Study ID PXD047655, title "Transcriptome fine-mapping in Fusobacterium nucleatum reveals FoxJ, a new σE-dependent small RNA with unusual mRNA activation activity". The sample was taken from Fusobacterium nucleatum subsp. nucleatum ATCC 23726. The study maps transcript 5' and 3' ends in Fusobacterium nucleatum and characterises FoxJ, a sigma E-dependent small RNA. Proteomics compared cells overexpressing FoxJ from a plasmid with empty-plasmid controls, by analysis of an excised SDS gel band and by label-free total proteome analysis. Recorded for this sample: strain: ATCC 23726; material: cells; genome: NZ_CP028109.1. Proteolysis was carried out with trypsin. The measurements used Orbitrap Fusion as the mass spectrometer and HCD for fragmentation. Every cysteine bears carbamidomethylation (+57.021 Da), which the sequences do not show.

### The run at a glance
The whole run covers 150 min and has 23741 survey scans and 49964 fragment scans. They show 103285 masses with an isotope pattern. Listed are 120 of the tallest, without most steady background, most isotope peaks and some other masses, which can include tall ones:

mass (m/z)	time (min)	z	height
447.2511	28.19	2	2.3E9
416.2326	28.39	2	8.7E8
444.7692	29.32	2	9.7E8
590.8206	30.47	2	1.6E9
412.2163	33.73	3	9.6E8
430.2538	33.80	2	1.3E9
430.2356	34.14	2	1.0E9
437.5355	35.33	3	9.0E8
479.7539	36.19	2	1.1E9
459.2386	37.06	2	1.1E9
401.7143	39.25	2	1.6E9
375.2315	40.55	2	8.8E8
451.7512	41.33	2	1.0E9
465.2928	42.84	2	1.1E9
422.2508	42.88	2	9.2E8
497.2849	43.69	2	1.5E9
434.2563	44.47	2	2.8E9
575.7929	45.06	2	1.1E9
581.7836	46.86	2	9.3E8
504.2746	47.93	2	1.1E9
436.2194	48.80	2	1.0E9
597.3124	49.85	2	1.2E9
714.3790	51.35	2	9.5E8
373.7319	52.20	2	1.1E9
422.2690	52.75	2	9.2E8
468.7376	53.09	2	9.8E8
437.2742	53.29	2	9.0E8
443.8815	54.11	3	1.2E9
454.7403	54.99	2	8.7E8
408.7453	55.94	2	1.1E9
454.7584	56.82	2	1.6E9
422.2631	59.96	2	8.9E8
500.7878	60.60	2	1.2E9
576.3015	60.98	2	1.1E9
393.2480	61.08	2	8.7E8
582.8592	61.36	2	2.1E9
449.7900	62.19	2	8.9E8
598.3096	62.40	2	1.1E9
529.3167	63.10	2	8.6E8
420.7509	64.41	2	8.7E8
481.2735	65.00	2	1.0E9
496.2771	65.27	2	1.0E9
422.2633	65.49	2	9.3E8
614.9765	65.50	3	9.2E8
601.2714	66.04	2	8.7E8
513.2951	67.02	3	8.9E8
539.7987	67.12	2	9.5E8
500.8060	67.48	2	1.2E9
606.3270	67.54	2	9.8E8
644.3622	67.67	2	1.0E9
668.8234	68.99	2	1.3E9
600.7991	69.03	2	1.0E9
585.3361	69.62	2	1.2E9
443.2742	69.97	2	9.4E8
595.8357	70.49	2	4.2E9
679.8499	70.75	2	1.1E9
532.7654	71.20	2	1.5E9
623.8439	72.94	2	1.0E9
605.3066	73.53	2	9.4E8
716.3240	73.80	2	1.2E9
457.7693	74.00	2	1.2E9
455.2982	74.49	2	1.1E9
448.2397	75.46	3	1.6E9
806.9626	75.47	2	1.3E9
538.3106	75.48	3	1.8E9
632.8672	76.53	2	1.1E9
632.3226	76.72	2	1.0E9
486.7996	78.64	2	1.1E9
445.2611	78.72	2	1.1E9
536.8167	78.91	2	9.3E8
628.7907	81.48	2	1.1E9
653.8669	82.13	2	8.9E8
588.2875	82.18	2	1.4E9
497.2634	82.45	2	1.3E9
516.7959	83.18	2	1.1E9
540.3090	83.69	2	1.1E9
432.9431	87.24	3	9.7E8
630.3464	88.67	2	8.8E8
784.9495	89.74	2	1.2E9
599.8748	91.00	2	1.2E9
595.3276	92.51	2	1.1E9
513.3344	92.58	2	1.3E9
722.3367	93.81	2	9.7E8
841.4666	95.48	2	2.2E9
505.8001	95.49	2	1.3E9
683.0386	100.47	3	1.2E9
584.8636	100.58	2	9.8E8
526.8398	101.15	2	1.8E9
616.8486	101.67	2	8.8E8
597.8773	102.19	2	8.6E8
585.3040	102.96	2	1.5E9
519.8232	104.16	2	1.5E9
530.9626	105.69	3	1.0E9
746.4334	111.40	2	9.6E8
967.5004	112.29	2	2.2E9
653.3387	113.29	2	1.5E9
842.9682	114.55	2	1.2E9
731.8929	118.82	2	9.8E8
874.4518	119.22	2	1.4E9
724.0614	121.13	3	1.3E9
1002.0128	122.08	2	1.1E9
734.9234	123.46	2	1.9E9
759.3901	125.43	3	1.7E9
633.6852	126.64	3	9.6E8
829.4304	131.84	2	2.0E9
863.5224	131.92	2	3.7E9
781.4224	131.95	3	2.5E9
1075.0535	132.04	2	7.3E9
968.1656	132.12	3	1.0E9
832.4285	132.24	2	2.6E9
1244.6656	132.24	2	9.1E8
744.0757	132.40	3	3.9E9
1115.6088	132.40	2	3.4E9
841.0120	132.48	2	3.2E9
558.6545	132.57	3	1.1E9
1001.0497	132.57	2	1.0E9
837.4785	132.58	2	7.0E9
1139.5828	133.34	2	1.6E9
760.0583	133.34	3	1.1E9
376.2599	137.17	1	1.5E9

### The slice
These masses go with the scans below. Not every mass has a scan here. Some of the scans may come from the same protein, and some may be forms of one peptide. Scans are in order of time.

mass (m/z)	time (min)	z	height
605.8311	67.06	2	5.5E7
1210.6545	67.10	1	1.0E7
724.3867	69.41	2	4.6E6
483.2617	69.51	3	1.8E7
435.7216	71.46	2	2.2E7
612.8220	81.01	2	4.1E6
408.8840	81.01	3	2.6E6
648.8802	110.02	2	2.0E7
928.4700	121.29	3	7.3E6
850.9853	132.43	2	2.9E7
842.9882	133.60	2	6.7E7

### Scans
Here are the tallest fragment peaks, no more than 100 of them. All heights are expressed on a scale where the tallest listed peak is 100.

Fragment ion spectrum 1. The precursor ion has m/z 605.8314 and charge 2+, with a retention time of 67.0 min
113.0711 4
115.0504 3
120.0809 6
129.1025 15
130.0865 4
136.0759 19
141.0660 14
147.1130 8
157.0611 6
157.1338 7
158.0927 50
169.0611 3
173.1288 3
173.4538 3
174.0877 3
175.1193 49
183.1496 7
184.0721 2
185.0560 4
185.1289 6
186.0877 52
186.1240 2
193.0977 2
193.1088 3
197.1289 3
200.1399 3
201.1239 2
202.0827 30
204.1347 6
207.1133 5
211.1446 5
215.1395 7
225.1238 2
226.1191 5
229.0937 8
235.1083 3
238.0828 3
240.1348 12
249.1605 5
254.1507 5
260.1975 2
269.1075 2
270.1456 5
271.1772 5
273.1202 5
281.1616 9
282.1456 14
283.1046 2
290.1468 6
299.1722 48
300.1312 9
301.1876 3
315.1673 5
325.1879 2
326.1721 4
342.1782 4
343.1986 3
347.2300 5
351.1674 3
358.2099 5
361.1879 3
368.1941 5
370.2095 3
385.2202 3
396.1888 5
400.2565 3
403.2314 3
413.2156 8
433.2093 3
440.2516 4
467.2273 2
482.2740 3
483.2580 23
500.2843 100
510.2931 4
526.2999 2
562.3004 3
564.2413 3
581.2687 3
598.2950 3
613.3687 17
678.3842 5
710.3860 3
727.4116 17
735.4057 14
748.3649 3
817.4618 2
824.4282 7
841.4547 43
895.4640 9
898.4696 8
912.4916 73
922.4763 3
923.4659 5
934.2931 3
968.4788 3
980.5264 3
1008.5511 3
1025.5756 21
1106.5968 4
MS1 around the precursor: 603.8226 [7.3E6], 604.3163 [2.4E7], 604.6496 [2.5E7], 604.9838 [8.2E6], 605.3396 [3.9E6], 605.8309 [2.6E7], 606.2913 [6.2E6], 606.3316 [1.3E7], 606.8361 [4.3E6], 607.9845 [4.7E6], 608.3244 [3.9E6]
Peak labels: y1 +R = 175.12, y2 +D = 290.15, y3 +I = 403.23, y4 +P = 500.28, y5 +I = 613.37, y6 +N = 727.41, y7 +N = 841.45, y8 +A = 912.49, y9 +L = 1025.58, b2 +NA = 186.09, b3 +L = 299.17, b4 +A = 370.21, b6 +NN = 598.30, y2-17 = 273.12, y3-18 = 385.22, y4-18 = 482.27, y4-17 = 483.26, y6-17 = 710.39, y7-17 = 824.43, y8-17 = 895.46, y9-17 = 1008.55, b2-17 = 169.06, b3-18 = 281.16, b3-17 = 282.15, b5-17 = 467.23, b6-17 = 581.27, a2 = 158.09, a3 = 271.18, int AL-28 = 157.13, int IP-28 = 183.15, int AL = 185.13, int IP = 211.14, int NN = 229.09, int ANN = 300.13, int NIP = 325.19, int PID = 326.17, int NNI = 342.18, int LANN = 413.22
Call: NALANNIPIDR
Confidence: very high
Competing matches: nothing close

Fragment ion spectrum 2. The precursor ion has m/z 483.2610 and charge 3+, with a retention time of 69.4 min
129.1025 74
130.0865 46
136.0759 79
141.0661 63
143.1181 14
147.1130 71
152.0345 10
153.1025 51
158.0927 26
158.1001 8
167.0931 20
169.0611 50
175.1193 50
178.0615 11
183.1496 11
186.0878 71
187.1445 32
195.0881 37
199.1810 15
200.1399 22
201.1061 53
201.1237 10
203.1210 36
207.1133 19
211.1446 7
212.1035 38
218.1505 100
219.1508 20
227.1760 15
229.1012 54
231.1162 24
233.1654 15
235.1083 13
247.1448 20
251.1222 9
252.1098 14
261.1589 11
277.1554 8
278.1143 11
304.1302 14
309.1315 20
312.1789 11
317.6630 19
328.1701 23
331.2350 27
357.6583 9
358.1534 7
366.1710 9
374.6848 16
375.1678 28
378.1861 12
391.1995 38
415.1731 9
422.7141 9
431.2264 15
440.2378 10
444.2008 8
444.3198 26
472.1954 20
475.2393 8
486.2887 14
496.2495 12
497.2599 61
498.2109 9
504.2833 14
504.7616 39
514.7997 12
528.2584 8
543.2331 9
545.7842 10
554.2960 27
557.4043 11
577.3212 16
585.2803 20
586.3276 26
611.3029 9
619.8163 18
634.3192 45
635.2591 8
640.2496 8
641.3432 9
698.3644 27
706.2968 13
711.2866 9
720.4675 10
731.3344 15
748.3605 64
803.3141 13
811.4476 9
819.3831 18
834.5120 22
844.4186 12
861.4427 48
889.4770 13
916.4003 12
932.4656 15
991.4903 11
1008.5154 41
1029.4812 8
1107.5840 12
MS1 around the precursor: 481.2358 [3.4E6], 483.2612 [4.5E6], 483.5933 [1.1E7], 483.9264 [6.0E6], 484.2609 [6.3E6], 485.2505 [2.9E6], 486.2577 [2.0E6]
Peak labels: y1 +K = 147.11, y2 +A = 218.15, y3 +I = 331.24, y4 +L = 444.32, y5 +L = 557.40, y6 +Y = 720.47, y7 +N = 834.51, y8^2 +H = 486.29, y9^2 +G = 514.80, b2 +AN = 186.09, y1-18 = 129.10, y1-17 = 130.09, y2-18 = 200.14, y2-17 = 201.12, b2-17 = 169.06, b7-17 = 711.29, a2 = 158.09, int GHN = 309.13, int YGH = 358.15, int NYL = 391.20, int HNY = 415.17, int YGHN = 472.20, int NYLL = 504.28, int HNYL = 528.26, imm. Y = 136.08
Call: ANAYGHNYLLIAK
Confidence: very high
Competing matches: nothing close
Likely interfering peptide: IPMVFLNHGQHR, 3+, precursor 483.59. Ions: y1 = 175.12, b2 = 211.14, y2 = 312.18, y3 = 440.24, y4 = 497.26, y5 = 634.32, y6 = 748.36, y7 = 861.44, y8 = 1008.52, y9 = 1107.58

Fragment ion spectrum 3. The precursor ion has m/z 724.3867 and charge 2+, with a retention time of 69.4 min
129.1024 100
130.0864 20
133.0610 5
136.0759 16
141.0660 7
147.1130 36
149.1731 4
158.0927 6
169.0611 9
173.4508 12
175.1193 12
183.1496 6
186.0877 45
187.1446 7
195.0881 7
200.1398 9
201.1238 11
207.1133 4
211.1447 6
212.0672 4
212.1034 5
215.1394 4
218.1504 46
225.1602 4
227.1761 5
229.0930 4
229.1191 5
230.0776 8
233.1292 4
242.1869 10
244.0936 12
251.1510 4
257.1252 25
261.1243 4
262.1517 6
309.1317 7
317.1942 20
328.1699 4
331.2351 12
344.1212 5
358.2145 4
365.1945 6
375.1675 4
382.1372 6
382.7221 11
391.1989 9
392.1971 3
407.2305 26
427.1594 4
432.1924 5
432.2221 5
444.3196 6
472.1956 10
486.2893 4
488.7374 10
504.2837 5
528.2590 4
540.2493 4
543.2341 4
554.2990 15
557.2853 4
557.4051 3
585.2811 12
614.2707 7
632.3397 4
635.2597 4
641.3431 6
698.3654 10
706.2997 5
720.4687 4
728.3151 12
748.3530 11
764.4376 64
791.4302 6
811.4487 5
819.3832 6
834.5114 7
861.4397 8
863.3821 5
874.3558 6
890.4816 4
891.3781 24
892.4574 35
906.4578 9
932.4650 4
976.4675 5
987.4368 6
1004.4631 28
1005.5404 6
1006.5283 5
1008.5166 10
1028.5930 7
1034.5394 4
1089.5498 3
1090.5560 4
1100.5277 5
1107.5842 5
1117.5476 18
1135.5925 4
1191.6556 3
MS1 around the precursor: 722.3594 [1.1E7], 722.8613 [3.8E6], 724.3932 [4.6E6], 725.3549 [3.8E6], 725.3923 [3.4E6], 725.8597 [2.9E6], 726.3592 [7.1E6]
The same neutral mass as scan 2, in a different charge state and at about the same time. Recurring here: scan 2's y1, y2, y3, y4, y5, y6, y7 and y8^2.
Peak labels: y1 +K = 147.11, y2 +A = 218.15, y3 +I = 331.24, y4 +L = 444.32, y5 +L = 557.41, y6 +Y = 720.47, y7 +N = 834.51, y8^2 +H = 486.29, y9 +G = 1028.59, y10 +Y = 1191.66, b2 +AN = 186.09, b3 +A = 257.13, b6 +YGH = 614.27, b7 +N = 728.32, b8 +Y = 891.38, b9 +L = 1004.46, b10 +L = 1117.55, y1-18 = 129.10, y1-17 = 130.09, y2-18 = 200.14, y2-17 = 201.12, b2-17 = 169.06, b8-17 = 874.36, b9-17 = 987.44, b10-17 = 1100.53, a2 = 158.09, a8 = 863.38, a9 = 976.47, a10 = 1089.55, int GHN = 309.13, int NYL = 391.20, int YGHN = 472.20, int NYLL = 504.28, int HNYL = 528.26, imm. Y = 136.08, a10 iso1 = 1090.56
Call: ANAYGHNYLLIAK
Confidence: very high
Competing matches: nothing close

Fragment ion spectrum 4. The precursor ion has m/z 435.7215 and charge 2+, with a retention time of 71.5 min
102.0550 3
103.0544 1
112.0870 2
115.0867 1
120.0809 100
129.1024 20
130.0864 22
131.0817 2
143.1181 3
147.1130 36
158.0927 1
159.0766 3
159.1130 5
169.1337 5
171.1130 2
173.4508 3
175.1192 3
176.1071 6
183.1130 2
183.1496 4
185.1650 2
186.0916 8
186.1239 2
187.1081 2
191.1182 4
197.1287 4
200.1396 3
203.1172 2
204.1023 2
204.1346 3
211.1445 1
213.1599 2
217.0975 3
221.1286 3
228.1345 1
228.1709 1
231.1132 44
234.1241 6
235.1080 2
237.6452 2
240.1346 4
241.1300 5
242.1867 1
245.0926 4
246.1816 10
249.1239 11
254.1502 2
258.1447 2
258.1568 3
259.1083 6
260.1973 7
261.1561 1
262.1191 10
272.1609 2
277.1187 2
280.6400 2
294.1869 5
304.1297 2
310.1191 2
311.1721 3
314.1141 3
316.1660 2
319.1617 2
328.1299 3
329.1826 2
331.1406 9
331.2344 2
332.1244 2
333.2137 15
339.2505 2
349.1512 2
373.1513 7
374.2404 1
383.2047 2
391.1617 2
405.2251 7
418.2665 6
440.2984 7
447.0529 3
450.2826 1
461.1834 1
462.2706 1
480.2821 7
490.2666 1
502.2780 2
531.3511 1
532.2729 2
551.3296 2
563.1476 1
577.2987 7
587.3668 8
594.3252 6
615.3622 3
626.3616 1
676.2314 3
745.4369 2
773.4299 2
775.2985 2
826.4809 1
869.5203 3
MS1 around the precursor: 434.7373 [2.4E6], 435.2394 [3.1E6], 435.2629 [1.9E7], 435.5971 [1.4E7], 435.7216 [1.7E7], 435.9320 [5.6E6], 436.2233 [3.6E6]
Peak labels: y1 +K = 147.11, y2 +V = 246.18, y3 +S = 333.21, y4 +F = 480.28, y5 +N = 594.33, b2 +EF = 277.12, b3 +N = 391.16, y1-18 = 129.10, y1-17 = 130.09, y2-18 = 228.17, y4-18 = 462.27, y5-17 = 577.30, b2-18 = 259.11, b3-18 = 373.15, a1 = 102.06, a2 = 249.12, int SV-28 = 159.11, int SV = 187.11, int FS-18 = 217.10, int FN-28 = 234.12, int FS = 235.11, int FN = 262.12, int NFS-18 = 331.14, int NFS = 349.15, imm. F = 120.08
Call: EFNFSVK
Confidence: very high
Competing matches: nothing close
Likely interfering peptide: FTRPITGLSALK, 3+, precursor 435.26. Ions: y2 = 260.20, y3 = 331.23, b3 = 405.23, y4 = 418.27, b4 = 502.28, y5 = 531.35, b5 = 615.36, b7 = 773.43

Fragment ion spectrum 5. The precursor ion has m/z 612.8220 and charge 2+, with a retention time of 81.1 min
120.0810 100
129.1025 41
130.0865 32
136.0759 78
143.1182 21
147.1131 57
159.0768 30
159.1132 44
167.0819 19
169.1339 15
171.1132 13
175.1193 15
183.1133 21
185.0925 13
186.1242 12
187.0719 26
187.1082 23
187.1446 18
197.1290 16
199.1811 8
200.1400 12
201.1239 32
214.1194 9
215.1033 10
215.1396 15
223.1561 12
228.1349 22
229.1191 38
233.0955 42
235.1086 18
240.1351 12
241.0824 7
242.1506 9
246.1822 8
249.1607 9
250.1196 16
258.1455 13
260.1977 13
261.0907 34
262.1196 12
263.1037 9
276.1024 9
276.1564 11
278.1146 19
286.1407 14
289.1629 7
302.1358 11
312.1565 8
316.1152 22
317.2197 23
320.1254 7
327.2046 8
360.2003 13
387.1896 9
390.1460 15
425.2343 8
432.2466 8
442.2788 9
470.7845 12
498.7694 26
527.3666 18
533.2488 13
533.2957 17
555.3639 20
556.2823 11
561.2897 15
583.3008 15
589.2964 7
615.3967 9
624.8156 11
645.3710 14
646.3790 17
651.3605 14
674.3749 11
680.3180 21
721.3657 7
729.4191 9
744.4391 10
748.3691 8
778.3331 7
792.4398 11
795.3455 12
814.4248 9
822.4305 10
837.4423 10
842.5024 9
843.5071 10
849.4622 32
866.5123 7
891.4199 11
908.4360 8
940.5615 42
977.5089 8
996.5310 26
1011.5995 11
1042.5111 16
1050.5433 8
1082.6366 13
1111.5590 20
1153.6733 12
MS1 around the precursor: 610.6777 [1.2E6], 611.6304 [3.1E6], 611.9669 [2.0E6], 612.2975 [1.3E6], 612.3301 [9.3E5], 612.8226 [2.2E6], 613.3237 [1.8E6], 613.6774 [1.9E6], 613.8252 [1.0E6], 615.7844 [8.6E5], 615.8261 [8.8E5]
Peak labels: y1 +K = 147.11, y2 +I = 260.20, y3 +G = 317.22, y4 +N[Deamidated] = 432.25, y6 +GR = 645.37, y7 +F = 792.44, y8 +G = 849.46, y8^2 = 425.23, y9 +F = 996.53, y9^2 = 498.77, y10 +D = 1111.56, y10^2 = 556.28, b2 +ID = 229.12, b8 = 908.44, y1-18 = 129.10, y1-17 = 130.09, a2 = 201.12, int GFG = 262.12, int N[Deamidated]GI = 286.14, int DFG = 320.13, imm. F = 120.08
Call: IDFGFGRN[Deamidated]GIK
Confidence: very high
Competing matches: nothing close

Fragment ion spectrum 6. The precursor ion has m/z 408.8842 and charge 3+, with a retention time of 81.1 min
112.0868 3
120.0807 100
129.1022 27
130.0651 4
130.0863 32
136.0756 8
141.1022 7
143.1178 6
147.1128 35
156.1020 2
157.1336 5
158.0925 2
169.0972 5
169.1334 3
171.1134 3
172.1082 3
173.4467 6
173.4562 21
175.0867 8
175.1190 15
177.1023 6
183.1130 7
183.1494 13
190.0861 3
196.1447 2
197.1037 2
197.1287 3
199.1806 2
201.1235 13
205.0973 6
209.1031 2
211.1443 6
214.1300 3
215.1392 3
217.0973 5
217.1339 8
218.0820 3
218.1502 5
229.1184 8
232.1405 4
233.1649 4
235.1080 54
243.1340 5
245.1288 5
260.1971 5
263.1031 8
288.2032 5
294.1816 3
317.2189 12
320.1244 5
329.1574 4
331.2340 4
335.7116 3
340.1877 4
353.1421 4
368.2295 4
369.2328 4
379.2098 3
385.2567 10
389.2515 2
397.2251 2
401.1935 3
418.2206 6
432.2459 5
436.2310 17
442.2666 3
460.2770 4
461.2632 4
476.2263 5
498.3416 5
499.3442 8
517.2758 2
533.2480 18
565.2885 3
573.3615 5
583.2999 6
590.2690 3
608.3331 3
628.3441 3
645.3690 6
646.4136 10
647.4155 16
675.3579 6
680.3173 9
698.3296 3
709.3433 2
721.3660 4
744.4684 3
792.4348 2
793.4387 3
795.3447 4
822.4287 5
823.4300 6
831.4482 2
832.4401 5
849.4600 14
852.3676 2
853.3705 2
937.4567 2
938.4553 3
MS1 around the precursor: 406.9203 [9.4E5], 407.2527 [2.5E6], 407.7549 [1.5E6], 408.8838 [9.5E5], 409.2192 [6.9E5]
Same neutral mass as scan 5, at another charge and at about the same time. The peaks in common include that scan's b2, y1, y2, y3, y4, y6, y7 and y8.
Peak labels: y1 +K = 147.11, y2 +I = 260.20, y3 +G = 317.22, y4 +N[Deamidated] = 432.25, y6 +GR = 645.37, y7 +F = 792.43, y8 +G = 849.46, b2 +ID = 229.12, y1-18 = 129.10, y1-17 = 130.09, y6-17 = 628.34, y8-17 = 832.44, a2 = 201.12, int DFG = 320.12, int GRN[Deamidated] = 329.16, int GFGR = 418.22, int FGRN[Deamidated] = 476.23, imm. R-17 = 112.09, imm. F = 120.08
Call: IDFGFGRN[Deamidated]GIK
Confidence: very high
Competing matches: nothing close

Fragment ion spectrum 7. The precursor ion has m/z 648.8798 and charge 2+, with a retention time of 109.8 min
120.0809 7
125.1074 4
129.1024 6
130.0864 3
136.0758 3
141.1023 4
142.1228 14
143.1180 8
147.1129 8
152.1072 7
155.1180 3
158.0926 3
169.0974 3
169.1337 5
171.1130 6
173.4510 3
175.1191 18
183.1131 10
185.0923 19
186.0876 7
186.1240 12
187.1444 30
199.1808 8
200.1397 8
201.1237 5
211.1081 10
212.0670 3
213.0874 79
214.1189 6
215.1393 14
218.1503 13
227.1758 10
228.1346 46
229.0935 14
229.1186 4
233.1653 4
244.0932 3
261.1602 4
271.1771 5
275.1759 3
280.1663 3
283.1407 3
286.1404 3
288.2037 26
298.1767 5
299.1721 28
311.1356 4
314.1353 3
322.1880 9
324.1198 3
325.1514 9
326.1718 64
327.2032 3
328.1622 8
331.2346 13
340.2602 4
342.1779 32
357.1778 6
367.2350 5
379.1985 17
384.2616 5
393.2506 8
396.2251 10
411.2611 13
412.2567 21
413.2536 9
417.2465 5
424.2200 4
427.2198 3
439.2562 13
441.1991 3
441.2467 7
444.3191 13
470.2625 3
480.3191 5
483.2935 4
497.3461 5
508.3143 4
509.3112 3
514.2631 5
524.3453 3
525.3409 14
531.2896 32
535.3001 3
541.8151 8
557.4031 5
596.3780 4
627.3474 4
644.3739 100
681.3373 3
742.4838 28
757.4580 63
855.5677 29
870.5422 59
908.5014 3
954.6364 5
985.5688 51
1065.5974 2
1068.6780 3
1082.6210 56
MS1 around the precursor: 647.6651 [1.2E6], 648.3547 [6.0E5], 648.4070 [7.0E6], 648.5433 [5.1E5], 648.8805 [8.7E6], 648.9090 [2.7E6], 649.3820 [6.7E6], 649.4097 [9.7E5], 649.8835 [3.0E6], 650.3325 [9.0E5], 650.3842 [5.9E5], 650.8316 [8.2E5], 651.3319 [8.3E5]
Peak labels: y1 +R = 175.12, y2 +L = 288.20, y3 +E = 417.25, y4 +N = 531.29, y5 +L = 644.37, y6 +I = 757.46, y7 +L = 870.54, y8 +D = 985.57, y9 +P = 1082.62, y9^2 = 541.82, b2 +LT = 215.14, b4 +PD = 427.22, y1-17 = 158.09, y2-17 = 271.18, y4-17 = 514.26, y5-17 = 627.35, y9-17 = 1065.60, a2 = 187.14, int TPD = 314.14, int PDL = 326.17, int LIL = 340.26, int LNE = 357.18, int PDLI = 439.26, int ILNE = 470.26
Call: LTPDLILNELR
Confidence: very high
Competing matches: nothing close
Likely interfering peptide: LNNVIGQILLAK, 2+, precursor 648.41. Ions: y1 = 147.11, y2 = 218.15, b2 = 228.13, y3 = 331.23, b3 = 342.18, b4 = 441.25, y4 = 444.32, y5 = 557.40, y7 = 742.48, y8 = 855.57, y9 = 954.64, y10 = 1068.68

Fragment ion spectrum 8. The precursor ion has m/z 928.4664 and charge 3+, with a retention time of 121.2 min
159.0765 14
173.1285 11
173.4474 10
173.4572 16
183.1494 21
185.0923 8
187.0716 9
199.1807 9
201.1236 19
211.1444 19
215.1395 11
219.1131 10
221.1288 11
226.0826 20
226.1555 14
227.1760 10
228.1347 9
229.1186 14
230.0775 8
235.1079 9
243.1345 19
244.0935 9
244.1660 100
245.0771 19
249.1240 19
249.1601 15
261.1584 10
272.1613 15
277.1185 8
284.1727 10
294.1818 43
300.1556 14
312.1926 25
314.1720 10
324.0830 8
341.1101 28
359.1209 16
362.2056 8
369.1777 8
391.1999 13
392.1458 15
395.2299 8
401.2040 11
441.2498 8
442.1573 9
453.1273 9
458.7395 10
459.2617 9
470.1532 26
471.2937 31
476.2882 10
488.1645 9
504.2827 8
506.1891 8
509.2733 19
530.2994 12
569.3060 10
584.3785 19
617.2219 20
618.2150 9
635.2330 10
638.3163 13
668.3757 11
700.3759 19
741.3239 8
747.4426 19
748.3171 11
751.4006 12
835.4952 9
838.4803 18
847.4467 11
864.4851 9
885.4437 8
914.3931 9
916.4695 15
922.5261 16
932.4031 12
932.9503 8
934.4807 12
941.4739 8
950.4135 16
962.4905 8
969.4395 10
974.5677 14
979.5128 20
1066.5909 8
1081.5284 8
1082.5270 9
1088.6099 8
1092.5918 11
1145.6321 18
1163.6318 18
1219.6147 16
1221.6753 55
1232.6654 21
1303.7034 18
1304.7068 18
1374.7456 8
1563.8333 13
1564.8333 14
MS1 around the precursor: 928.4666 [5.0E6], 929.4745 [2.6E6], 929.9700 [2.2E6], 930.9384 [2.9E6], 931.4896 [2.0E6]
Peak labels: -
Call: unidentified
Some peaks fit a peptide that may have been co-isolated: ENDEFITTPITFAASGNGGLYLGGIPK, 3+, precursor 928.14. Ions: b2 = 244.09, y2 = 244.17, b3 = 359.12, y5 = 471.29, b4 = 488.16, y6 = 584.38, b5 = 635.23, y7 = 747.44, b6 = 748.32, b8 = 950.41, y10 = 974.57, y11 = 1088.61, y12 = 1145.63, y13 = 1232.67, y14 = 1303.70, y15 = 1374.75

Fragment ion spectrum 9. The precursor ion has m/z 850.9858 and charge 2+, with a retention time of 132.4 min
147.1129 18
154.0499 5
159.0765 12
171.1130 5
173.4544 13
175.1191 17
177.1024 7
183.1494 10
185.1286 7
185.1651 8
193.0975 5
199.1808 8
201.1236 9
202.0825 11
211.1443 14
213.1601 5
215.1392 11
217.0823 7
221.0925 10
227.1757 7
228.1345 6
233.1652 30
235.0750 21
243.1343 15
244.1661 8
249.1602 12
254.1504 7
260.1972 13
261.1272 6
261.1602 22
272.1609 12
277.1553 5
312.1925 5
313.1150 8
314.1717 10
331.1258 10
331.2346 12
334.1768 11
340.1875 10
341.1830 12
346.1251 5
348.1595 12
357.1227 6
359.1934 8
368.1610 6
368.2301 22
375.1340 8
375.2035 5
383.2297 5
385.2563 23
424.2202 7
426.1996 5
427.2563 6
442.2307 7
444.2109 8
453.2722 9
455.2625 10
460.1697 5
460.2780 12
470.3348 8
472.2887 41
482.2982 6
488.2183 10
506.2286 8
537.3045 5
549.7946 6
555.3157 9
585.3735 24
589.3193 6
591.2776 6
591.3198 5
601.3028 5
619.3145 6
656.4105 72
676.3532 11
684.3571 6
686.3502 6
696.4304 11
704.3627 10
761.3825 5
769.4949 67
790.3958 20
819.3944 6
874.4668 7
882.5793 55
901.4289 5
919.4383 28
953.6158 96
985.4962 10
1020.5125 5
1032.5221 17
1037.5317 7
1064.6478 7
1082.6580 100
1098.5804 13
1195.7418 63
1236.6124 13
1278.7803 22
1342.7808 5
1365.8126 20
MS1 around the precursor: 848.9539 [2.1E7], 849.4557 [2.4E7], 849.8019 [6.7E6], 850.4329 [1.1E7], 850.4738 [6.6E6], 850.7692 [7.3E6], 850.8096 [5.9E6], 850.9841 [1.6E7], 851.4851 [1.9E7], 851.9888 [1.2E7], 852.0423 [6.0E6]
Peak labels: y1 +R = 175.12, y3 +PL = 385.26, y4 +S = 472.29, y5 +L = 585.37, y6 +A = 656.41, y7 +I = 769.49, y8 +L = 882.58, y9 +A = 953.62, y10 +E = 1082.66, y11 +L = 1195.74, y12 +M[Oxidation] = 1342.78, b2 +TG = 159.08, b3 +L = 272.16, b4 +S = 359.19, b5 +M[Oxidation] = 506.23, b6 +L = 619.31, b8 +EA = 819.39, y3-17 = 368.23, y4-17 = 455.26, y10-18 = 1064.65, y12-64 = 1278.78, y13-64 = 1365.81, b3-18 = 254.15, b4-18 = 341.18, b5-64 = 442.23, b5-18 = 488.22, b6-64 = 555.32, b6-18 = 601.30, b7-64 = 684.36, b11-18 = 1098.58, a3 = 244.17, a6 = 591.32, int GL = 171.11, int PL-28 = 183.15, int AL = 185.13, int LI-28 = 199.18, int LS = 201.12, int PL = 211.14, int LE-28 = 215.14, int LI = 227.18, int SM[Oxidation] = 235.08, int LE = 243.13, int M[Oxidation]L = 261.13, int LEA = 314.17, int LSM[Oxidation] = 348.16, int LEAL = 427.26
Call: TGLSM[Oxidation]LEALIALSPLR
Confidence: moderate
Competing matches: TGLSM[Oxidation]LEALIAISPLR, very low

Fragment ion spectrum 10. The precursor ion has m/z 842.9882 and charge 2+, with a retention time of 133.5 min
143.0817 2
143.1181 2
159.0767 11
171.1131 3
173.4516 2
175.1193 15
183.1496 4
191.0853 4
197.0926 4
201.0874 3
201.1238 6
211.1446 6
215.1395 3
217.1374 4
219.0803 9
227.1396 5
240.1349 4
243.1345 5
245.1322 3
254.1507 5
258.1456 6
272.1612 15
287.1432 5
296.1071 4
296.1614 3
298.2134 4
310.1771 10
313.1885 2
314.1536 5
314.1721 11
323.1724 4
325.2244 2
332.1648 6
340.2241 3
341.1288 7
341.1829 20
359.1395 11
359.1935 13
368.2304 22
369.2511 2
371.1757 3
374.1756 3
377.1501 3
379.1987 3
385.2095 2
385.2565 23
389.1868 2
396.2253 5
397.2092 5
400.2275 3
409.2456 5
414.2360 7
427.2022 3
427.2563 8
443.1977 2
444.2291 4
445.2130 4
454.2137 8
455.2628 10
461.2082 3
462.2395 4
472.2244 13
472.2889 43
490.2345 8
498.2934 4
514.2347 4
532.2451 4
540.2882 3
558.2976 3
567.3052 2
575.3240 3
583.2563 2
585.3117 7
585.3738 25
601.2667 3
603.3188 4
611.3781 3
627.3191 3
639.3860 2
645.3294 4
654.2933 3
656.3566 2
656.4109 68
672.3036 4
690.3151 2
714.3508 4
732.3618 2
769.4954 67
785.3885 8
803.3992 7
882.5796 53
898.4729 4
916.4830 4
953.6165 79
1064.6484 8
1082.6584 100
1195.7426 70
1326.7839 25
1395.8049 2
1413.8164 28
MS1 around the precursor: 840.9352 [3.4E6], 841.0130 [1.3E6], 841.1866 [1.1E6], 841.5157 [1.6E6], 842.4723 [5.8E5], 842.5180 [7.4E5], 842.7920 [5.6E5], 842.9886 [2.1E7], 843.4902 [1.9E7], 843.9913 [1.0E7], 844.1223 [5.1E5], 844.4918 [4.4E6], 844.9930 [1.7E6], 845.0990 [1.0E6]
Peak labels: y1 +R = 175.12, y3 +PL = 385.26, y4 +S = 472.29, y5 +L = 585.37, y6 +A = 656.41, y7 +I = 769.50, y8 +L = 882.58, y9 +A = 953.62, y10 +E = 1082.66, y11 +L = 1195.74, y12 +M = 1326.78, y13 +S = 1413.82, b2 +TG = 159.08, b3 +L = 272.16, b4 +S = 359.19, b5 +M = 490.23, b6 +L = 603.32, b7 +E = 732.36, b8 +A = 803.40, b9 +L = 916.48, y3-17 = 368.23, y4-17 = 455.26, y6-17 = 639.39, y10-18 = 1064.65, y13-18 = 1395.80, b3-18 = 254.15, b4-18 = 341.18, b5-18 = 472.22, b6-18 = 585.31, b7-18 = 714.35, b8-18 = 785.39, b9-18 = 898.47, a5 = 462.24, a6 = 575.32, int GL-28 = 143.12, int GL = 171.11, int PL-28 = 183.15, int SM-28 = 191.09, int EA = 201.09, int LS = 201.12, int PL = 211.14, int LE-28 = 215.14, int ML-28 = 217.14, int SM = 219.08, int GLS-18 = 240.13, int LE = 243.13, int ML = 245.13, int GLS = 258.15, int LEA-18 = 296.16, int ALI = 298.21, int LSM-18 = 314.15, int LEA = 314.17, int LSM = 332.16, int ALIA = 369.25, int MLE = 374.18, int GLSM = 389.19, int LEAL = 427.26, int MLEA = 445.21, int SMLE = 461.21
Call: TGLSMLEALIALSPLR
Confidence: moderate
Competing matches: TGLSMLEALIAISPLR, very low

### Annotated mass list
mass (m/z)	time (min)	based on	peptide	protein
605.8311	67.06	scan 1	NALANNIPIDR	Putative alanine racemase (D5RE90)
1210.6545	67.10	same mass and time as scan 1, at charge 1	NALANNIPIDR	Putative alanine racemase (D5RE90)
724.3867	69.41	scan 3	ANAYGHNYLLIAK	Putative alanine racemase (D5RE90)
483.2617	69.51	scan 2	ANAYGHNYLLIAK	Putative alanine racemase (D5RE90)
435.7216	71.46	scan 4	EFNFSVK	ltaE
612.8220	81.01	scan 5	IDFGFGRN[Deamidated]GIK	Putative alanine racemase (D5RE90)
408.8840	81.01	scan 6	IDFGFGRN[Deamidated]GIK	Putative alanine racemase (D5RE90)
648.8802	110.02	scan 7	LTPDLILNELR	ltaE
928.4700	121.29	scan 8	no label	-
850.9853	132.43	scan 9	TGLSM[Oxidation]LEALIALSPLR (I or L uncertain)	Putative alanine racemase (D5RE90)
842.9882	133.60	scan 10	TGLSMLEALIALSPLR (I or L uncertain)	Putative alanine racemase (D5RE90)

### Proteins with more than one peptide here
- Scans 1, 2, 3, 5, 6, 9 and 10: 4 peptides of Putative alanine racemase (HMPREF0397_1525, D5RE90). These scans cover residues 35-47, 114-124, 129-139 and 334-349 of its 359 residues.
- Scans 4 and 7: 2 peptides of Beta-eliminating lyase (ltaE, D5RDS2). These scans cover residues 112-122 and 221-227 of its 340 residues.